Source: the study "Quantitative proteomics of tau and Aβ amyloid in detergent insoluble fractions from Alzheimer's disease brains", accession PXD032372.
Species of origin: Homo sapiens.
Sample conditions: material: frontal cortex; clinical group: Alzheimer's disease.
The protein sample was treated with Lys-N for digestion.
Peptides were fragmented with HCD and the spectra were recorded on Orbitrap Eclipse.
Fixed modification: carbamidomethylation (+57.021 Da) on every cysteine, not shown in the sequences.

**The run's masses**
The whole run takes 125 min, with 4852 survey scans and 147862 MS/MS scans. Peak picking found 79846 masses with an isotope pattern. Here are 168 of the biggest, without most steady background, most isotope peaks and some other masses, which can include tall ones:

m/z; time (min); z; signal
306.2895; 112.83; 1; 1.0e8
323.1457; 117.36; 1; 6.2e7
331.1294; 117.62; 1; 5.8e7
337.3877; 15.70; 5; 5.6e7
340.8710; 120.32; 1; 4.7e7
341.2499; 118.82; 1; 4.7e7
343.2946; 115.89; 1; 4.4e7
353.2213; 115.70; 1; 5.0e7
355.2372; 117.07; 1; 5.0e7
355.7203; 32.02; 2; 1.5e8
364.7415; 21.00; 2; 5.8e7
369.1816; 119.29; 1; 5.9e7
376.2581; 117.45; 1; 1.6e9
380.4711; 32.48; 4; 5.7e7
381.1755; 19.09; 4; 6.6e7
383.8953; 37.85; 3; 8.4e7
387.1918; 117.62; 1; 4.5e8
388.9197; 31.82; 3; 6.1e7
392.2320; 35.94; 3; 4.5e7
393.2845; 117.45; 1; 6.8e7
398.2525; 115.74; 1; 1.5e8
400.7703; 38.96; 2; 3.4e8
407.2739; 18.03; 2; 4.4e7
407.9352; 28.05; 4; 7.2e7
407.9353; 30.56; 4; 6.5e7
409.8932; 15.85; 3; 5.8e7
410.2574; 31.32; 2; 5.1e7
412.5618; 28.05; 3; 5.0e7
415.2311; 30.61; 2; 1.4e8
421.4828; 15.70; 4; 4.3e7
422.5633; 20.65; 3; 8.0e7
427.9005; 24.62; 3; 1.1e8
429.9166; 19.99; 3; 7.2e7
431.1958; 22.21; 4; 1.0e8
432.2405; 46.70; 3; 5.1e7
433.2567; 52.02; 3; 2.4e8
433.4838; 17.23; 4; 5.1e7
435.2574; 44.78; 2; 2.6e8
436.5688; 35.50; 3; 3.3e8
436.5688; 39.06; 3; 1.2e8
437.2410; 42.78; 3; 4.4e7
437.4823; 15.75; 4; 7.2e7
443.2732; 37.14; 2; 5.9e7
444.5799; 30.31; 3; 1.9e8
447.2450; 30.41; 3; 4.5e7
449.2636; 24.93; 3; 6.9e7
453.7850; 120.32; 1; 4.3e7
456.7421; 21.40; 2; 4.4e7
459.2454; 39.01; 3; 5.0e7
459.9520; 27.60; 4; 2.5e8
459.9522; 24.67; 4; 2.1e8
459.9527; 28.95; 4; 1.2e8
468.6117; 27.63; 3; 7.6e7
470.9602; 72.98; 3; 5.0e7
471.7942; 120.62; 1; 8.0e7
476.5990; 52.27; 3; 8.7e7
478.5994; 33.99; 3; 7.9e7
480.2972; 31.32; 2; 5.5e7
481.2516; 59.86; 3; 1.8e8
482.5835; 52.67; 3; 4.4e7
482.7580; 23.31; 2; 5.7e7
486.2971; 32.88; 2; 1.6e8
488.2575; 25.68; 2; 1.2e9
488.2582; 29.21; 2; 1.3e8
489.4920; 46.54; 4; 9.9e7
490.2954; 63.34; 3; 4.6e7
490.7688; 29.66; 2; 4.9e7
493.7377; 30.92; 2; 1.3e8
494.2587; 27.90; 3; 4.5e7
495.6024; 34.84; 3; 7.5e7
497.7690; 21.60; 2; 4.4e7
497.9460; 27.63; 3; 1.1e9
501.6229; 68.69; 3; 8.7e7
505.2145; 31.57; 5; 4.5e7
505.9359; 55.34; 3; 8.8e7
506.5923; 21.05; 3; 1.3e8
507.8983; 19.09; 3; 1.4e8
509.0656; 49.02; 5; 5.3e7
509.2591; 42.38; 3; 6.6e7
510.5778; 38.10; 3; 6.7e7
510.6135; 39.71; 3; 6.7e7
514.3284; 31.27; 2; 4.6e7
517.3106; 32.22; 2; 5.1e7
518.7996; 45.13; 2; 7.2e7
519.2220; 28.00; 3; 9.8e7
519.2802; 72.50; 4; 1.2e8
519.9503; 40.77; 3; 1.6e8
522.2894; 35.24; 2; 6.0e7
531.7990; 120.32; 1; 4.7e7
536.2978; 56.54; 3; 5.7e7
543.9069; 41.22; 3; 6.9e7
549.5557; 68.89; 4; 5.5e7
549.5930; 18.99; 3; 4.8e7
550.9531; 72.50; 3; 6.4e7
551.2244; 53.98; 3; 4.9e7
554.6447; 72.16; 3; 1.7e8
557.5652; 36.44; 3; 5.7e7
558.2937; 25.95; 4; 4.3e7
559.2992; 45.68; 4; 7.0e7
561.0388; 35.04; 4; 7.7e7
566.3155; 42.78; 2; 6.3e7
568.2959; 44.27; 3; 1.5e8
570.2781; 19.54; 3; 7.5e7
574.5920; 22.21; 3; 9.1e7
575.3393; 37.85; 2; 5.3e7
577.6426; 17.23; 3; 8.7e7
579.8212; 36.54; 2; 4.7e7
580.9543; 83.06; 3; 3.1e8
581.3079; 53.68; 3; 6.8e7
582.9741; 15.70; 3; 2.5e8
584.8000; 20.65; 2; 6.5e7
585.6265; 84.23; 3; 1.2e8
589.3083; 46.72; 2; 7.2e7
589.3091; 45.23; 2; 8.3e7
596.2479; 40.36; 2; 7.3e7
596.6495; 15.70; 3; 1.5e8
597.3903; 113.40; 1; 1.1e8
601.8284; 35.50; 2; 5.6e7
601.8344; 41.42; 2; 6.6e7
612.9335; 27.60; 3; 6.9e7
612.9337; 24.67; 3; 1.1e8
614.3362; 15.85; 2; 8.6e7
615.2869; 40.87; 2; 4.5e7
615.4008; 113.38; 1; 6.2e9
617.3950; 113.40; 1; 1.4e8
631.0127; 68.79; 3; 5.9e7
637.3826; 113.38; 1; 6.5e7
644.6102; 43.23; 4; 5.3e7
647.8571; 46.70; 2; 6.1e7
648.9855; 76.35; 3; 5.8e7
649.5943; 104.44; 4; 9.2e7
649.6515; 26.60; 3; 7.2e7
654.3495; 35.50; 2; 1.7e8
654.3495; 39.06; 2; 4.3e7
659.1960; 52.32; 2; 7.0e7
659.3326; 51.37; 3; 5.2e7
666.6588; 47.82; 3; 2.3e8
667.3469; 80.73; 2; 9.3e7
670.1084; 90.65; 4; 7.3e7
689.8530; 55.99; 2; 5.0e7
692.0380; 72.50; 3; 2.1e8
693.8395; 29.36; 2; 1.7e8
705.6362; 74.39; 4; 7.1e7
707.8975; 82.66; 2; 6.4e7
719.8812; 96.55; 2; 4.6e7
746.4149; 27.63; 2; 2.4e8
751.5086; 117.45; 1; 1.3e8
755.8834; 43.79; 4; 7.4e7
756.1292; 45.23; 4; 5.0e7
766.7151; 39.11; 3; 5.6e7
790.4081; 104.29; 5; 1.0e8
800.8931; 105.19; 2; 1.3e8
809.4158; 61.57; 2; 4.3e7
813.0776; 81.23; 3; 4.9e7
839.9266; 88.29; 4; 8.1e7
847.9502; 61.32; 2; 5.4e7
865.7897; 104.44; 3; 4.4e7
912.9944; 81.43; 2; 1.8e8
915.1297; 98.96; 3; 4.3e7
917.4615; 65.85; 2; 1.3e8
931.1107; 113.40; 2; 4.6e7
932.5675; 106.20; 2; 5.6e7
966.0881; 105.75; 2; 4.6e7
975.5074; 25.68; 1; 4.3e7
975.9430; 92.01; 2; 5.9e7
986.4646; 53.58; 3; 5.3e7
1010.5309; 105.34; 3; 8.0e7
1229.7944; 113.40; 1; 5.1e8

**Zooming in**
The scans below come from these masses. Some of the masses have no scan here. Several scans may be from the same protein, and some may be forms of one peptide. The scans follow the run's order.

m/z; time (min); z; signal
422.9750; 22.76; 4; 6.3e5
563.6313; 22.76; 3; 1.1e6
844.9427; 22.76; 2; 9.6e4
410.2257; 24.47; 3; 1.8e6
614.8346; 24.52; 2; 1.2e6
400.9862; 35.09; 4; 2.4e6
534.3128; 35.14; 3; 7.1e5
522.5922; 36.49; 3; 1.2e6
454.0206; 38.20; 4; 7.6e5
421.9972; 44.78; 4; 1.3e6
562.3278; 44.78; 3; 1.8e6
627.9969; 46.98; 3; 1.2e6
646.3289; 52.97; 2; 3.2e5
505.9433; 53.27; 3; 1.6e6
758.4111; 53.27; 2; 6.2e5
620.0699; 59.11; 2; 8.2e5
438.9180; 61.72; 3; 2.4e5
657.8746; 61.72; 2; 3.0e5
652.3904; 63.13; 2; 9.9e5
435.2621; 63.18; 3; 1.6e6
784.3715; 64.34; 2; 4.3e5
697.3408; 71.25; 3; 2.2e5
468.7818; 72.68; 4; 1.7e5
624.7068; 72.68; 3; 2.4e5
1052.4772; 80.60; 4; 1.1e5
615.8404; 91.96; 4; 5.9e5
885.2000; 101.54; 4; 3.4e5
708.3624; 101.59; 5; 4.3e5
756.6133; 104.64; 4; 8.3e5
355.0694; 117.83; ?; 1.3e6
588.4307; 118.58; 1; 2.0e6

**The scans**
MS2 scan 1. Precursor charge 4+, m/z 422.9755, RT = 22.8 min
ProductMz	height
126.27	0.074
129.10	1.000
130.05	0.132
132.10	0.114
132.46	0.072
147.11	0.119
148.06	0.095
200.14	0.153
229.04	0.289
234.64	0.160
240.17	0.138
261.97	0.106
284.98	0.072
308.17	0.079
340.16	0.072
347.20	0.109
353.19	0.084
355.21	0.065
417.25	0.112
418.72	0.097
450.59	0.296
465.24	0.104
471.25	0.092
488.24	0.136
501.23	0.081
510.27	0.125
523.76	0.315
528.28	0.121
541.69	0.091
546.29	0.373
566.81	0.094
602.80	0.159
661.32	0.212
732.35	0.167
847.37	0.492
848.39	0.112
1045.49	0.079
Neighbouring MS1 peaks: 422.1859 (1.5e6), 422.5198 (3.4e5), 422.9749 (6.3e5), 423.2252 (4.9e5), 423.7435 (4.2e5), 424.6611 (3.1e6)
Proposed peptide: KKLDSAAKDADERIE
Probability correct: 99%
Close rivals: none in contention
Peaks accounted for: 129.10 b(2)++; 847.37 y(7); 546.29 y(4); 523.76 y(9)++; 661.32 y(5); 732.35 y(6); 234.64 b(4)-NH3++; 602.80 y(11)++; 200.14 int AK; 240.17 b(2)-NH3; 488.24 y(8)++; 130.05 y(1)-H2O; 528.28 y(4)-H2O; 417.25 y(3); 418.72 parent-NH3++++; 148.06 y(1)

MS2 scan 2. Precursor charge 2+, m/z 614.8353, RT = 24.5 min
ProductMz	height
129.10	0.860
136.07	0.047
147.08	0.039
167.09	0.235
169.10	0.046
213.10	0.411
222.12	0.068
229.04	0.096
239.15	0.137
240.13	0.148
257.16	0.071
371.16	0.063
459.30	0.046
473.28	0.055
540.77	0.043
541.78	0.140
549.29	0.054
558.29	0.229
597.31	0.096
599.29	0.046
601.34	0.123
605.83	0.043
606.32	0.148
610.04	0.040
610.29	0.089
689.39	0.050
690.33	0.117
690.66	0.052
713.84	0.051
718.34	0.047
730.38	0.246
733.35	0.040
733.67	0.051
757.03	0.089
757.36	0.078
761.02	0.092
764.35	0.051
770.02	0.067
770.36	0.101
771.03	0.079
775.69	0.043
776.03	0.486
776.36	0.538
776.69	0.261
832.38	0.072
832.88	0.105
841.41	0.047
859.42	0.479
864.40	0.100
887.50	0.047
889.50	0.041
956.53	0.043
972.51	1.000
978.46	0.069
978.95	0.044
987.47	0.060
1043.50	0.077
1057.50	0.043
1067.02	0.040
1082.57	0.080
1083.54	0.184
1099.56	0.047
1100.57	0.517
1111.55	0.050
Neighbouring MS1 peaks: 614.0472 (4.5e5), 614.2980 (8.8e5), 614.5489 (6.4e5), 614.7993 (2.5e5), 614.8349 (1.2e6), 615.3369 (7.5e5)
Proposed peptide: KQLEEQNARL
Probability correct: 99%
Close rivals: none in contention
Peaks accounted for: 972.51 y(8); 1100.57 y(9); 859.42 y(7); 730.38 y(6); 1083.54 y(9)-NH3; 240.13 b(2)-NH3; 606.32 parent-NH3++; 541.78 y(9)-H2O++; 239.15 b(2)-H2O; 601.34 y(5); 1082.57 y(9)-H2O; 257.16 b(2); 473.28 y(4); 549.29 b(9)++; 841.41 y(7)-H2O; 605.83 parent-H2O++; 540.77 b(9)-NH3++

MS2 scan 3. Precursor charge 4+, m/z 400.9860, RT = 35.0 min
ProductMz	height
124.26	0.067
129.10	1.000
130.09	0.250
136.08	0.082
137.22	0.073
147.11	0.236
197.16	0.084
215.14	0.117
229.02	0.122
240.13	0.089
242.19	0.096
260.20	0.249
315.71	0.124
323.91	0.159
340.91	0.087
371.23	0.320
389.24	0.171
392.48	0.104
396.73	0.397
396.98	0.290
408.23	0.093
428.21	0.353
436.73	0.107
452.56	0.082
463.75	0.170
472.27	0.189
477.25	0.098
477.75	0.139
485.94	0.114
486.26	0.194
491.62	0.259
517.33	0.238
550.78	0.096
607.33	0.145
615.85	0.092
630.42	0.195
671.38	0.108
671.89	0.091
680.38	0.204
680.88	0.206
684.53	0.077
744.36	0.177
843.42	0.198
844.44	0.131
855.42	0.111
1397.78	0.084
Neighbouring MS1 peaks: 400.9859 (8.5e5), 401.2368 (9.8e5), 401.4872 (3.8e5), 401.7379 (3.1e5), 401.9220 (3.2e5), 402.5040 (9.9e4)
Proposed peptide: KLEDRETVIKELK
Probability correct: 99%
Close rivals: none in contention
Peaks accounted for: 129.10 y(1)-H2O; 396.73 parent-NH3++++; 428.21 b(7)-NH3++; 371.23 b(3); 396.98 parent-NH3++++ iso1; 491.62 y(12)+++; 130.09 y(1)-NH3; 260.20 y(2); 517.33 y(4); 147.11 y(1); 680.88 y(11)++ iso1; 680.38 y(11)++; 630.42 y(5); 486.26 b(4); 389.24 y(3); 477.75 b(8)-NH3++; 315.71 y(5)++; 855.42 b(7)-NH3; 671.38 b(11)++; 436.73 b(7)++; 477.25 b(8)-H2O++; 242.19 b(2); 615.85 y(10)++

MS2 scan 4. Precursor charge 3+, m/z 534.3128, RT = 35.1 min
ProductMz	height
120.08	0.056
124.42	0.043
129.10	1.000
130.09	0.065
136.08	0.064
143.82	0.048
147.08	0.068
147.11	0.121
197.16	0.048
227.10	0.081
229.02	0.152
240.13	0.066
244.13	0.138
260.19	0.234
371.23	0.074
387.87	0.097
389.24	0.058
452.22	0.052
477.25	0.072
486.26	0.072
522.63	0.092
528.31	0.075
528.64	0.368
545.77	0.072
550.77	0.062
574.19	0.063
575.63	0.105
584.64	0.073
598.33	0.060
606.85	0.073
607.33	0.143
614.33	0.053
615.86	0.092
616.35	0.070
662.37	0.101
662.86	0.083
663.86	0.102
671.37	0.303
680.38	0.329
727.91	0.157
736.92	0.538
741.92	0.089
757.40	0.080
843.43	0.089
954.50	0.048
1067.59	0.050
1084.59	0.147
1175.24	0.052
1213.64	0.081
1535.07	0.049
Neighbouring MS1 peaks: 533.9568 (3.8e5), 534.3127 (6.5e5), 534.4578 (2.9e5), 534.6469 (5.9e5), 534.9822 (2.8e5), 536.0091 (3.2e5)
The same neutral mass as scan 3, in a different charge state and at about the same time. Shared peaks include scan 3's b(3), b(11)++, y(1), y(2), y(3), y(10)++ and y(11)++.
Proposed peptide: KLEDRETVIKELK
Probability correct: 99%
Close rivals: none in contention
Peaks accounted for: 129.10 y(1)-H2O; 736.92 y(12)++; 528.64 parent-NH3+++; 680.38 y(11)++; 671.37 b(11)++; 260.19 y(2); 727.91 b(12)++; 1084.59 b(9); 147.11 y(1); 662.37 b(11)-H2O++; 615.86 y(10)++; 662.86 b(11)-NH3++; 528.31 parent-H2O+++; 371.23 b(3); 606.85 b(10)++; 486.26 int RETV; 477.25 b(8)-H2O++; 130.09 y(1)-NH3; 598.33 b(10)-NH3++; 389.24 y(3)

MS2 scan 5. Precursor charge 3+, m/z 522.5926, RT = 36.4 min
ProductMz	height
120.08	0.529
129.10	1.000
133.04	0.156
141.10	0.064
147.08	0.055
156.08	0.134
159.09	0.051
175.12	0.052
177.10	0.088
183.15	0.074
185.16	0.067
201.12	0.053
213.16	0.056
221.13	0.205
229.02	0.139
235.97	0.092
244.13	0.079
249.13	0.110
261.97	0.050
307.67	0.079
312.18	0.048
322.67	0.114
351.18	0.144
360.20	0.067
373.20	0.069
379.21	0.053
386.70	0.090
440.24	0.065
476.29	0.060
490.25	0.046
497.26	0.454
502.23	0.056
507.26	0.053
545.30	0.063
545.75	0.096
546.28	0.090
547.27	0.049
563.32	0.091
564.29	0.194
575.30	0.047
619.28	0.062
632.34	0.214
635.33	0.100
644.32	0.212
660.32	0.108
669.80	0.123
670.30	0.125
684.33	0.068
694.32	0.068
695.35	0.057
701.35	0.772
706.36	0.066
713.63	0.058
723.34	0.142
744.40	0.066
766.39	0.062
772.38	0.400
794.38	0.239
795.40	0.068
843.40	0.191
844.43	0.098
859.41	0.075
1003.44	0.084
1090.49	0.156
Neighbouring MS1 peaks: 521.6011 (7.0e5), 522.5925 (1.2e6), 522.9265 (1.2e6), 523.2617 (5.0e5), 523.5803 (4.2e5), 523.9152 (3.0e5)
Proposed peptide: KVTFSCAAGFGQRH
Probability correct: 99%
Close rivals: none in contention
Peaks accounted for: 701.35 y(6); 120.08 immonium F; 497.26 y(4); 772.38 y(7); 794.38 b(7); 644.32 y(5); 1090.49 y(10); 133.04 immonium C(cam); 351.18 y(6)++; 723.34 b(6); 156.08 y(1); 670.30 y(12)++ iso1; 669.80 y(12)++; 322.67 y(5)++; 545.75 y(10)++; 563.32 b(5); 386.70 y(7)++; 1003.44 y(9); 684.33 y(6)-NH3; 440.24 y(3); 545.30 b(5)-H2O; 619.28 y(11)++; 766.39 a(7); 476.29 b(4); 695.35 a(6); 502.23 y(9)++; 201.12 int VT; 312.18 y(2)

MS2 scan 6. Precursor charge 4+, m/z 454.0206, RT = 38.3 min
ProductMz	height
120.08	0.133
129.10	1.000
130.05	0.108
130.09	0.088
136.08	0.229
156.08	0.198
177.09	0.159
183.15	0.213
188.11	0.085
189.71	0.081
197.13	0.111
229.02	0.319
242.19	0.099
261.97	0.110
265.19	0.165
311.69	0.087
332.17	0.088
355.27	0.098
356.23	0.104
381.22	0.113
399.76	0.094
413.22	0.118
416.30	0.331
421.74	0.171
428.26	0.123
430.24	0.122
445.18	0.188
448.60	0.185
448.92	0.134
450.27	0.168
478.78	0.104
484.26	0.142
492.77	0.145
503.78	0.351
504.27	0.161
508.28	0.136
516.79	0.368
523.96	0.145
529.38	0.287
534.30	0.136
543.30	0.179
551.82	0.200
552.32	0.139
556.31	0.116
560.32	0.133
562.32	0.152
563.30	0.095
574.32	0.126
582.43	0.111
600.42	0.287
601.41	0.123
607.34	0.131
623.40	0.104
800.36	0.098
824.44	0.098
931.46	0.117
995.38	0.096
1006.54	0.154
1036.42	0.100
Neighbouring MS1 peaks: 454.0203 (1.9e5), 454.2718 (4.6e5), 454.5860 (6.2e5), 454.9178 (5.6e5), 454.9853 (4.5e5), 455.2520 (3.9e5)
Proposed peptide: KVQTRLEETQALLRK
Probability correct: 99%
Close rivals: none in contention
Peaks accounted for: 129.10 y(1)-H2O; 416.30 y(3); 529.38 y(4); 600.42 y(5); 543.30 b(9)++; 265.19 y(4)++; 492.77 b(8)++; 484.26 b(8)-NH3++; 534.30 b(9)-H2O++; 607.34 b(10)++; 428.26 b(7)++; 356.23 b(3); 130.09 y(1)-NH3

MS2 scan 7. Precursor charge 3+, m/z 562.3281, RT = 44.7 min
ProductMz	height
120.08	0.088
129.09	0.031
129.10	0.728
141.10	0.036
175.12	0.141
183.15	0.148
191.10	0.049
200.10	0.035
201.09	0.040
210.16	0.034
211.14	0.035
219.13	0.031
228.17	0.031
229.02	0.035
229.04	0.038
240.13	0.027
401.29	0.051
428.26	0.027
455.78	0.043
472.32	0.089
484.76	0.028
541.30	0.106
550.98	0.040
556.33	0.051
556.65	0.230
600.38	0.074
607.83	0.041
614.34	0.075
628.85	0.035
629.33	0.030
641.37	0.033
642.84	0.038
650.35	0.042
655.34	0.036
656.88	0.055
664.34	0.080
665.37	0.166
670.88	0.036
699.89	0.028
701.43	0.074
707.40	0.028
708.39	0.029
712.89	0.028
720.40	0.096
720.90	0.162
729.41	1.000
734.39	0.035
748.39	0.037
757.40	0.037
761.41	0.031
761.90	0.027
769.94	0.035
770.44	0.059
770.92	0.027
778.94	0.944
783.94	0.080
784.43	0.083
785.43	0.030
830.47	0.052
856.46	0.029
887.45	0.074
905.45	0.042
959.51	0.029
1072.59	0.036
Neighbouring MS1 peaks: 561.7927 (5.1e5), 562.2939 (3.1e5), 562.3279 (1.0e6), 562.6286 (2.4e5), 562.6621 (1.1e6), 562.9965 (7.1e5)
Compared with scan 6, this peptide measures about 128.09 Da lighter. Recurring here: that scan's b(7)++. Shifted by that mass: that scan's y(4) to 401.29 (y(3) here), y(5) to 472.32 (y(4) here).
Proposed peptide: KVQTRLEETQALLR
Probability correct: 99%
Close rivals: none in contention
Peaks accounted for: 729.41 y(12)++; 778.94 y(13)++; 556.65 parent-NH3+++; 665.37 y(11)++; 720.90 y(12)-NH3++; 175.12 y(1); 720.40 y(12)-H2O++; 472.32 y(4); 600.38 y(5); 701.43 y(6); 770.44 y(13)-NH3++; 830.47 y(7); 401.29 y(3); 556.33 parent-H2O+++; 642.84 b(11)++; 1072.59 y(9); 200.10 int QA; 211.14 b(2)-NH3; 769.94 y(13)-H2O++; 210.16 b(2)-H2O; 228.17 b(2); 959.51 y(8); 428.26 b(7)++

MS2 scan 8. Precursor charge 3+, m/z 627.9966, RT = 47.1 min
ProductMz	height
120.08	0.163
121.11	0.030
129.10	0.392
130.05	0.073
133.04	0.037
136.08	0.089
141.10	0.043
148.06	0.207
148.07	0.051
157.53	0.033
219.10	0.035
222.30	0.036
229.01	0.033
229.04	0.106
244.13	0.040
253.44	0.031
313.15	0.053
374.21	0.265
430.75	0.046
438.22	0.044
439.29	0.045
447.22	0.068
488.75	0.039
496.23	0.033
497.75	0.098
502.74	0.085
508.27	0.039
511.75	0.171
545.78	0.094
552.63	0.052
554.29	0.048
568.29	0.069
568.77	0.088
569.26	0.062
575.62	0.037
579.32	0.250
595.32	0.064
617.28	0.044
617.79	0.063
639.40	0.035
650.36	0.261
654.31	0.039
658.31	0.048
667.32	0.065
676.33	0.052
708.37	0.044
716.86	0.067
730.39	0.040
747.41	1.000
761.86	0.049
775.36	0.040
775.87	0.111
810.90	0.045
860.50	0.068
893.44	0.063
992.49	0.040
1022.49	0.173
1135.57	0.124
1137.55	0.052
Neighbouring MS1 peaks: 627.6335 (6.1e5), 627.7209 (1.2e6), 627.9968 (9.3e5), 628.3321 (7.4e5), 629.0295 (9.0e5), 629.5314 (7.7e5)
Proposed peptide: KLSHEGPGSELPAGALYR
Probability correct: 90%
Close rivals: none in contention
Peaks accounted for: 747.41 y(7); 374.21 y(7)++; 650.36 y(6); 579.32 y(5); 1022.49 b(10); 511.75 b(10)++; 1135.57 b(11); 136.08 immonium Y; 502.74 b(10)-H2O++; 568.29 b(11)++; 447.22 b(9)++; 860.50 y(8); 595.32 b(5); 893.44 b(9); 430.75 y(8)++; 438.22 b(9)-H2O++; 730.39 y(7)-NH3

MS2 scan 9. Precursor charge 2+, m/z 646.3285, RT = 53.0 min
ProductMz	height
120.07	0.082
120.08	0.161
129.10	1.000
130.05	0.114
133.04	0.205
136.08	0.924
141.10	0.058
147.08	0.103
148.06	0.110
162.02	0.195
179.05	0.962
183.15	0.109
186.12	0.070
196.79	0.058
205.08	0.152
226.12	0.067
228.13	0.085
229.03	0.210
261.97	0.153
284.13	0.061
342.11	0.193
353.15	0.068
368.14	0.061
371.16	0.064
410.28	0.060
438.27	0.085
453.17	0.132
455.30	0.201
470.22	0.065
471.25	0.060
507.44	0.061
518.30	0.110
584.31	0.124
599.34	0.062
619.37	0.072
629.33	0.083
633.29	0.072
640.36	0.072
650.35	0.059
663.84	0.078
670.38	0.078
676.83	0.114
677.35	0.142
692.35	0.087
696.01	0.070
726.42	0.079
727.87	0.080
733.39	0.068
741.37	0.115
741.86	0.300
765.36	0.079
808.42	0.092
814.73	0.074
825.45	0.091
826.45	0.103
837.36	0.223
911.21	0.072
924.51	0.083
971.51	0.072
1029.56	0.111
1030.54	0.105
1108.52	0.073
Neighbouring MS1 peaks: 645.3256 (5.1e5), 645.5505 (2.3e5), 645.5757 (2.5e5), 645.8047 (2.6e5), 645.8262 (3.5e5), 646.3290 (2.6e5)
Proposed peptide: KNLVPGESVYGE
Probability correct: 90%
Close rivals: none in contention
Peaks accounted for: 136.08 immonium Y; 837.36 y(8); 455.30 b(4); 205.08 y(2); 130.05 y(1)-H2O; 148.06 y(1); 808.42 b(8)-NH3; 825.45 b(8); 438.27 b(4)-NH3; 924.51 b(9); 633.29 int PGESVY; 226.12 b(2)-NH3; 470.22 int PGESV; 371.16 int PGES; 368.14 y(3); 284.13 int PGE

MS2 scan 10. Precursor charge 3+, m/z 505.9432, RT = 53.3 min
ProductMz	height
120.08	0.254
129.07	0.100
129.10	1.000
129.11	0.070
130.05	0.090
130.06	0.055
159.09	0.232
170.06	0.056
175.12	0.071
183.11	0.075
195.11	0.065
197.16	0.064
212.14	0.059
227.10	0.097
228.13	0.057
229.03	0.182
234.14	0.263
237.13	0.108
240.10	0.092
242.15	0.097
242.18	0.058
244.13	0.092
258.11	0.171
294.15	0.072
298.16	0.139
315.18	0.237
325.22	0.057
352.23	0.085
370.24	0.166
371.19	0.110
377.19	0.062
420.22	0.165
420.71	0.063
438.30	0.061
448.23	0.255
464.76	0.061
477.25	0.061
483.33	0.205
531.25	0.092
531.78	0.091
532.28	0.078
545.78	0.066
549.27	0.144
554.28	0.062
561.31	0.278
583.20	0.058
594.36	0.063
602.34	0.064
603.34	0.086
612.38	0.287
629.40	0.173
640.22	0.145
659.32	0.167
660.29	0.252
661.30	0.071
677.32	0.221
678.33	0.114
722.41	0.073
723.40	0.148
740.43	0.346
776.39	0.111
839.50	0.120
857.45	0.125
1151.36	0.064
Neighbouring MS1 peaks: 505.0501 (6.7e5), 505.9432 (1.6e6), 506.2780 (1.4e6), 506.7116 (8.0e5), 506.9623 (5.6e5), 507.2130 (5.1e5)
Proposed peptide: KIQLEQVQEWKS
Probability correct: 99%
Close rivals: none in contention
Peaks accounted for: 740.43 b(6); 612.38 b(5); 234.14 y(2); 660.29 y(5)-NH3; 159.09 immonium W; 677.32 y(5); 483.33 b(4); 659.32 y(5)-H2O; 370.24 b(3); 420.22 y(3); 723.40 b(6)-NH3; 549.27 y(4); 839.50 b(7); 776.39 y(6); 371.19 int QLE; 531.25 y(4)-H2O; 352.23 b(3)-H2O; 722.41 b(6)-H2O; 594.36 b(5)-H2O; 242.18 b(2)

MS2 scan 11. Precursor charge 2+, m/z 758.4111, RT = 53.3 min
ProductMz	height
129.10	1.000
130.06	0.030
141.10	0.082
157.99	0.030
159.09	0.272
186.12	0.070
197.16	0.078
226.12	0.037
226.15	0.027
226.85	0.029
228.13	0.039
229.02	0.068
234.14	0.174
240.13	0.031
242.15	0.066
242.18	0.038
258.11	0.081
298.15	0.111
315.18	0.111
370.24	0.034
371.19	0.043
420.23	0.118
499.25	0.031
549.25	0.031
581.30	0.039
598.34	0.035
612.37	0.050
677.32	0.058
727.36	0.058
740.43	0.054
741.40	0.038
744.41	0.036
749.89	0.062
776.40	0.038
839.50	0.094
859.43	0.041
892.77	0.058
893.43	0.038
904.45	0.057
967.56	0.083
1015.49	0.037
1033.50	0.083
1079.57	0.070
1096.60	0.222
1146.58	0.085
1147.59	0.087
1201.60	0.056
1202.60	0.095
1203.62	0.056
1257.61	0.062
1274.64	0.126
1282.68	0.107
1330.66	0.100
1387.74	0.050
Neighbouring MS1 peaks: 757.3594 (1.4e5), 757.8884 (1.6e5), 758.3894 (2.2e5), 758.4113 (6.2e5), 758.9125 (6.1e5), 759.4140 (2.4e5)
The same neutral mass as scan 10, at another charge and at about the same time. The peaks in common include scan 10's b(3), b(5), b(6), b(7), y(2), y(3), y(5) and y(6).
Proposed peptide: KIQLEQVQEWKS
Probability correct: 99%
Close rivals: none in contention
Peaks accounted for: 159.09 immonium W; 1096.60 b(9); 234.14 y(2); 1274.64 y(10); 420.23 y(3); 315.18 int WK; 1282.68 b(10); 839.50 b(7); 1147.59 y(9) iso1; 1146.58 y(9); 967.56 b(8); 1033.50 y(8); 258.11 int EQ; 1079.57 b(9)-NH3; 242.15 int IQ; 1257.61 y(10)-NH3; 749.89 parent-NH3++; 677.32 y(5); 904.45 y(7); 740.43 b(6); 1387.74 y(11); 612.37 b(5); 371.19 int QLE; 228.13 int QV; 242.18 b(2); 776.40 y(6); 1015.49 y(8)-H2O; 370.24 b(3); 499.25 int QLEQ

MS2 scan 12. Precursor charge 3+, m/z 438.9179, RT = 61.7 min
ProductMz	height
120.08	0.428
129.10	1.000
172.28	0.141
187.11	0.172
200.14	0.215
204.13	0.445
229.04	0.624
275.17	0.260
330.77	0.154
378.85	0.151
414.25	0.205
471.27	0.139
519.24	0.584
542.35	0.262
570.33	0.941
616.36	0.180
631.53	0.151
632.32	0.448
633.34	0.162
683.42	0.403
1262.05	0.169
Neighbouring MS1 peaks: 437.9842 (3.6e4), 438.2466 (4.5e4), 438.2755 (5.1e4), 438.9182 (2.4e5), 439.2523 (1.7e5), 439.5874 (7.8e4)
Proposed peptide: KWVGVILDEAKG
Probability correct: 99%
Close rivals: none in contention
Peaks accounted for: 570.33 b(5); 519.24 y(5); 632.32 y(6); 204.13 y(2); 683.42 b(6); 275.17 y(3); 200.14 int AK; 414.25 b(3); 187.11 y(2)-NH3; 471.27 b(4)

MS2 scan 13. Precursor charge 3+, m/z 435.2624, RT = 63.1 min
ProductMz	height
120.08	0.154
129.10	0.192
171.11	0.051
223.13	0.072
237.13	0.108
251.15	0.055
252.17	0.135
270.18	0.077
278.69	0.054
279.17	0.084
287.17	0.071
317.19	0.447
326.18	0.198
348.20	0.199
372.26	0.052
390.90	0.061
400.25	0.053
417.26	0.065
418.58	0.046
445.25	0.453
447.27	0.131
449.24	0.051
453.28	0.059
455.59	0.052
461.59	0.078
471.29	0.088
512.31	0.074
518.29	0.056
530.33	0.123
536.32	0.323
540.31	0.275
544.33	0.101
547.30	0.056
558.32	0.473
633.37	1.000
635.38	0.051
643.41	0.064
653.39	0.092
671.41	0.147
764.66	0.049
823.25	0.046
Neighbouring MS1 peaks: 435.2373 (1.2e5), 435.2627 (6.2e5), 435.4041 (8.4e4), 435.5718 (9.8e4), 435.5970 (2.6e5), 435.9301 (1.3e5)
Proposed peptide: KASLASLPPLHVA
Probability correct: 99%
Close rivals: none in contention
Peaks accounted for: 633.37 y(6); 558.32 b(6); 445.25 int PPLH; 317.19 y(6)++; 536.32 y(5); 540.31 b(6)-H2O; 348.20 int PLH; 326.18 y(3); 671.41 b(7); 447.27 int PLHV; 530.33 a(6); 237.13 int HV; 653.39 b(7)-H2O; 471.29 b(5); 287.17 b(3); 643.41 a(7); 453.28 b(5)-H2O; 251.15 int LH; 400.25 b(4); 372.26 a(4); 171.11 y(2)-H2O

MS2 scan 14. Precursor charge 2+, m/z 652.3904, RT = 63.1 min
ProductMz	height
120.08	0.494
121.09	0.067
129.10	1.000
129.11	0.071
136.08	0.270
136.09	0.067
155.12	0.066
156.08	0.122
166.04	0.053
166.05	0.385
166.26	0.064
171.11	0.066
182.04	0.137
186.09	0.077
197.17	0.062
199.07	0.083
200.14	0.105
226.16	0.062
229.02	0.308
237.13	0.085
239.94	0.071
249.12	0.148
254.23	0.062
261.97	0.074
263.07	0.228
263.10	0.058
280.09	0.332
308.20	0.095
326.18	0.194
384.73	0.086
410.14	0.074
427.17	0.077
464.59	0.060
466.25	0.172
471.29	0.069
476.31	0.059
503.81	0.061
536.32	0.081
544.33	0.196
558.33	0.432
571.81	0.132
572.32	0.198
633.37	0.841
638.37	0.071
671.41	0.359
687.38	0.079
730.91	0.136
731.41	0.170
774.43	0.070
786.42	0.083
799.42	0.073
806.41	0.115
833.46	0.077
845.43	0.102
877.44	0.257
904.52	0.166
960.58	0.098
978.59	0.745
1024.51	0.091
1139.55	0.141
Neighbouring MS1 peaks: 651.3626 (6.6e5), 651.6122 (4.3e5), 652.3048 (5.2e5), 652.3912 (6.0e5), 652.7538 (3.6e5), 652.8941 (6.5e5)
Same neutral mass as scan 13, at another charge and at about the same time. The peaks in common include scan 13's b(5), b(6), b(7), y(3), y(5) and y(6).
Proposed peptide: KASLASLPPLHVA
Probability correct: 99%
Close rivals: none in contention
Peaks accounted for: 633.37 y(6); 978.59 b(10); 558.33 b(6); 671.41 b(7); 326.18 y(3); 904.52 y(9); 200.14 b(2); 960.58 b(10)-H2O; 308.20 int LPP; 384.73 b(8)++; 536.32 y(5); 471.29 b(5); 171.11 y(2)-H2O

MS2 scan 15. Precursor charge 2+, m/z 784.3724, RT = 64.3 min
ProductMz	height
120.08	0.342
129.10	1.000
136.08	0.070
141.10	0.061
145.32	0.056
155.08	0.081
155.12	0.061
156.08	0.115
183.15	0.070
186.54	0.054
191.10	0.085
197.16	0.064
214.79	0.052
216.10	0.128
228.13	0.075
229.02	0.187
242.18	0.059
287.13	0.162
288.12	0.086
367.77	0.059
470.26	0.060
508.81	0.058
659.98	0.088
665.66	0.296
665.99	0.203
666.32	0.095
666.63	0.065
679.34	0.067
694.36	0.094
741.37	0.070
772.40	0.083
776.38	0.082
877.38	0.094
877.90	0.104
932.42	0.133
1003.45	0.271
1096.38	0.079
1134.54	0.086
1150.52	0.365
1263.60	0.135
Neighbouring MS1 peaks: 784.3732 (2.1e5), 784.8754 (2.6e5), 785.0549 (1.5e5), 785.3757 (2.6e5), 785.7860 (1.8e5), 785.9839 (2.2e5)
Proposed peptide: KTACNVEEAFINTA
Probability correct: 90%
Close rivals: none in contention
Peaks accounted for: 1150.52 b(10); 120.08 immonium F; 1003.45 b(9); 287.13 y(3)-H2O; 1263.60 b(11); 932.42 b(8); 877.38 y(8)-NH3; 288.12 y(3)-NH3; 191.10 y(2)

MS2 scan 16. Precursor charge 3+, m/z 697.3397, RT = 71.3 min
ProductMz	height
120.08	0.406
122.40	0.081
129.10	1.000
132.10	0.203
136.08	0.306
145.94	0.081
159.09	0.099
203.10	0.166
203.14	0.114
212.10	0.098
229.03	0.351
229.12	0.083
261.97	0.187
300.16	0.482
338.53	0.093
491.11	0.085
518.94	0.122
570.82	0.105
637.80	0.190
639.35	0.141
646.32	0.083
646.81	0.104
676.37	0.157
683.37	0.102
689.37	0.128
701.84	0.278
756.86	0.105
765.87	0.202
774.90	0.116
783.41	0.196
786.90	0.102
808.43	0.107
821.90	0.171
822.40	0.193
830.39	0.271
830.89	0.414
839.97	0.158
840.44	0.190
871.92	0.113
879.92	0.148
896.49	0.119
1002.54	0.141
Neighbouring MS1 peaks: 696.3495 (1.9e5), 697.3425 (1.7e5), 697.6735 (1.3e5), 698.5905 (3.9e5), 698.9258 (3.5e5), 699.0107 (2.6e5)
Proposed peptide: KEMAEERAESLQQEVEAL
Probability correct: 90%
Close rivals: none in contention
Peaks accounted for: 830.89 b(14)++ iso1; 701.84 b(12)++; 830.39 b(14)++; 132.10 y(1); 765.87 b(13)++; 637.80 b(11)++; 879.92 b(15)++; 203.14 y(2); 756.86 b(13)-H2O++

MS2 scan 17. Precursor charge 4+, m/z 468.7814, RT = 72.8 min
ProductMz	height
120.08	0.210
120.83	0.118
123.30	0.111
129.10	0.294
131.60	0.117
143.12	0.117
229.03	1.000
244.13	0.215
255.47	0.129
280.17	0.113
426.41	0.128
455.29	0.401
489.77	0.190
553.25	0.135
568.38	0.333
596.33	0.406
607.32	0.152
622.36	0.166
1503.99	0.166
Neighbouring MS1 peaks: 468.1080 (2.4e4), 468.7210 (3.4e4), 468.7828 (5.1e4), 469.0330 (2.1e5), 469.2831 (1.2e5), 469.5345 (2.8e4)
Proposed peptide: KLAAAILGGVDQIHIKPGA
Probability correct: 90%
Close rivals: none in contention
Peaks accounted for: 596.33 y(12)++; 455.29 b(5); 568.38 b(6); 244.13 y(3); 489.77 y(9)++; 622.36 y(6)

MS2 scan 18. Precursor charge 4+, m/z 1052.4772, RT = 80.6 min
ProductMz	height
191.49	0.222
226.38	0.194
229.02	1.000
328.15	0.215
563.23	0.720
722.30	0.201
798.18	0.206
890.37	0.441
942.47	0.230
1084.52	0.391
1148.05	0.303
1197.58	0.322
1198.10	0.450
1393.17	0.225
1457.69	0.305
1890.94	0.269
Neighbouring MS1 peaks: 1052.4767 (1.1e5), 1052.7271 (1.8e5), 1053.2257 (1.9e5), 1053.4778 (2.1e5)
Proposed peptide: KYFTCDEGHGIFVRQSQIQVFEDGADTTSPETPDSSAS
Probability correct: 60%
Close rivals: none of these (confidence 40%)
Peaks accounted for: 563.23 y(6); 890.37 y(9); 1197.58 b(20)++; 1148.05 b(19)++; 1393.17 b(23)++; 328.15 int PET

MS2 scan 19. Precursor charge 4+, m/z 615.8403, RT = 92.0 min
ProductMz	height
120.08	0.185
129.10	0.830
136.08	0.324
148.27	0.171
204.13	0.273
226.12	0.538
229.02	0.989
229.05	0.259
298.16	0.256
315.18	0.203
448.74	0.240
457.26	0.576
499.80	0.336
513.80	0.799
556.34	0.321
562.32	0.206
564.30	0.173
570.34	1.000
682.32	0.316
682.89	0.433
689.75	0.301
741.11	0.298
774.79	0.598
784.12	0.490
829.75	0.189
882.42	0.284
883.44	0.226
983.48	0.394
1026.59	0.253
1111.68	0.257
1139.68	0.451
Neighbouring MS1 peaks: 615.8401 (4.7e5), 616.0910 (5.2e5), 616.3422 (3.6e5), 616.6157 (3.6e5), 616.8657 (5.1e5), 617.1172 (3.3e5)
Proposed peptide: KRLAACVNLIPQITSIYEWKG
Probability correct: 90%
Close rivals: none in contention
Peaks accounted for: 570.34 b(10)++; 513.80 b(9)++; 457.26 b(8)++; 226.12 int PQ; 1139.68 b(10); 682.89 b(12)++; 983.48 y(8); 136.08 immonium Y; 682.32 y(5); 882.42 y(7); 204.13 y(2); 1111.68 a(10); 1026.59 b(9); 448.74 b(8)-NH3++

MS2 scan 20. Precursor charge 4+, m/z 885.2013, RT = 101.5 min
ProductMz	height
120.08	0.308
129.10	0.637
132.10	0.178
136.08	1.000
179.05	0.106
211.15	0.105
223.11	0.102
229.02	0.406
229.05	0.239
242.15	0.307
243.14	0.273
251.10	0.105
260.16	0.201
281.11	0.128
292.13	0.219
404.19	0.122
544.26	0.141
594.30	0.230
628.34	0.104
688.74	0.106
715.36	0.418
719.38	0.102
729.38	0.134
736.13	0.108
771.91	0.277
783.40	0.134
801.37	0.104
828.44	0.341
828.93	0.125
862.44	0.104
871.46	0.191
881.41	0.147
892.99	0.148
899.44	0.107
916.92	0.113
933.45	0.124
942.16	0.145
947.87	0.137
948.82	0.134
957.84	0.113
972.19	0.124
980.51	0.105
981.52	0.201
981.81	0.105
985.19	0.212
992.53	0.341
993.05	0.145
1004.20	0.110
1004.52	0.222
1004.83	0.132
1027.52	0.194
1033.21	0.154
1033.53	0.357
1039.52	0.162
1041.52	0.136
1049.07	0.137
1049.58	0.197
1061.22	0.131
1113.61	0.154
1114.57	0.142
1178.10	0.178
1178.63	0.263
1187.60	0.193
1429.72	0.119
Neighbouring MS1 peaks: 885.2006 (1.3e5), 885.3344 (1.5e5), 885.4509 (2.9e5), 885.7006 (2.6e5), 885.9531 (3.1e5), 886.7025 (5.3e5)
Proposed peptide: KERVDELTTDLEILKAEIEEKGSDGAASSYQL
Probability correct: 90%
Close rivals: none in contention
Peaks accounted for: 136.08 immonium Y; 715.36 b(12)++; 992.53 b(17)++; 828.44 b(14)++; 242.15 y(2)-H2O; 771.91 b(13)++; 243.14 y(2)-NH3; 594.30 b(10)++; 260.16 y(2); 1049.58 b(18)++ iso1; 1187.60 b(10); 1178.10 b(20)++; 132.10 y(1); 1113.61 b(19)++; 1049.07 b(18)++; 933.45 y(18)-NH3++; 1429.72 b(12); 628.34 b(5)

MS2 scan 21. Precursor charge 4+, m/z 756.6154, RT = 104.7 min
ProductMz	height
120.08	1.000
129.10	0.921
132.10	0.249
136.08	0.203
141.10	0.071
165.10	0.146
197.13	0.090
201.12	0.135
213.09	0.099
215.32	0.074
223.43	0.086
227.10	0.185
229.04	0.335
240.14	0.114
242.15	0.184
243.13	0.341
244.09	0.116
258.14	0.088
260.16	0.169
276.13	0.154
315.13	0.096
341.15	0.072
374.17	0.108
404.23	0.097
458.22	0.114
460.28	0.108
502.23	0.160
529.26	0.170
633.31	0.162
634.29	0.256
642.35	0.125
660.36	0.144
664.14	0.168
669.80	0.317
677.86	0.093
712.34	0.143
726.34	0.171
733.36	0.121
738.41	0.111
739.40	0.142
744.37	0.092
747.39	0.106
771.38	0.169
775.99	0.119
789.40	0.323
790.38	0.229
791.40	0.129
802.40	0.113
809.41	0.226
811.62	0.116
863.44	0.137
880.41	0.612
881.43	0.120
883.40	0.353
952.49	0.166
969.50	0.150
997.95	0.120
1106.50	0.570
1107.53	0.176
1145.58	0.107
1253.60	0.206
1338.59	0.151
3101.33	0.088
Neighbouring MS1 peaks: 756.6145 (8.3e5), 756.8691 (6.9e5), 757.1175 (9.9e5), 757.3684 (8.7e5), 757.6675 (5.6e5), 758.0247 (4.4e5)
Proposed peptide: KEKEFEETMDALQADIDQLEAEKAEL
Probability correct: 90%
Close rivals: none in contention
Peaks accounted for: 120.08 immonium F; 883.40 b(15)++; 243.13 y(2)-H2O; 789.40 y(7); 669.80 b(11)++; 634.29 b(10)++; 132.10 y(1); 790.38 b(13)++; 726.34 b(12)++; 771.38 y(7)-H2O; 502.23 b(8)-H2O++; 1338.59 b(11); 660.36 y(6); 791.40 b(6); 642.35 y(6)-H2O; 240.14 b(2)-H2O; 460.28 y(4); 1145.58 y(10); 315.13 int QAD; 258.14 b(2)

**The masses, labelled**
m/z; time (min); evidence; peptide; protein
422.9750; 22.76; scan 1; KKLDSAAKDADERIE; DCTN1
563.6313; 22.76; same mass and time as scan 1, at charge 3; KKLDSAAKDADERIE; DCTN1
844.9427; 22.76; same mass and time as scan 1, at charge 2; KKLDSAAKDADERIE; DCTN1
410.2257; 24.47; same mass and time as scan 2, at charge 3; KQLEEQNARL; DCTN1
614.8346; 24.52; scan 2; KQLEEQNARL; DCTN1
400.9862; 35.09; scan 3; KLEDRETVIKELK; DCTN1
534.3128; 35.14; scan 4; KLEDRETVIKELK; DCTN1
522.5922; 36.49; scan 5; KVTFSCAAGFGQRH; DCTN1
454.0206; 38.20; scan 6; KVQTRLEETQALLRK; DCTN1
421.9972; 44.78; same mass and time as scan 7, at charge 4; KVQTRLEETQALLR; DCTN1
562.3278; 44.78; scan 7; KVQTRLEETQALLR; DCTN1
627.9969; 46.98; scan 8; KLSHEGPGSELPAGALYR; DCTN1
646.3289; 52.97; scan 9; KNLVPGESVYGE; FBL
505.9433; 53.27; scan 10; KIQLEQVQEWKS; DCTN1
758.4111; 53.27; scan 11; KIQLEQVQEWKS; DCTN1
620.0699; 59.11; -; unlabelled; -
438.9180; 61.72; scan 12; KWVGVILDEAKG; DCTN1
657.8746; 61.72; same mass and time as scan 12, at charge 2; KWVGVILDEAKG; DCTN1
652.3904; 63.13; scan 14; KASLASLPPLHVA; DCTN1
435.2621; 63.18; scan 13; KASLASLPPLHVA; DCTN1
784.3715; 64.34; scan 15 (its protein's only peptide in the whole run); KTACNVEEAFINTA; RAB2B (rests on one peptide)
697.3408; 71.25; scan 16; KEMAEERAESLQQEVEAL; DCTN1
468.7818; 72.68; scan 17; KLAAAILGGVDQIHIKPGA; FBL
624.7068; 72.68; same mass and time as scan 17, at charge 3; KLAAAILGGVDQIHIKPGA; FBL
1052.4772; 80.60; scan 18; KYFTCDEGHGIFVRQSQIQVFEDGADTTSPETPDSSAS (uncertain); DCTN1, if the peptide is right
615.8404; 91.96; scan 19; KRLAACVNLIPQITSIYEWKG; CUTA
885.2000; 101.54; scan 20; KERVDELTTDLEILKAEIEEKGSDGAASSYQL; DCTN1
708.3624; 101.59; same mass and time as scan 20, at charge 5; KERVDELTTDLEILKAEIEEKGSDGAASSYQL; DCTN1
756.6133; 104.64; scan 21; KEKEFEETMDALQADIDQLEAEKAEL; DCTN1
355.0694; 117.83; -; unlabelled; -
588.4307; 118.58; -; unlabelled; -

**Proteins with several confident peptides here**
- Scans 1, 2, 3, 4, 5, 6, 7, 8, 10, 11, 12, 13, 14, 16, 20 and 21: 13 peptides of Dynactin subunit 1 (DCTN1, Q14203). These scans cover residues 56-67, 252-263, 311-370, 944-956, 978-1033, 1120-1150 and 1247-1260 of its 1278 residues. Scan 18 may belong here too.
- Scans 9 and 17: 2 peptides of rRNA 2'-O-methyltransferase fibrillarin (FBL, P22087). These scans cover residues 109-120 and 143-161 of its 321 residues.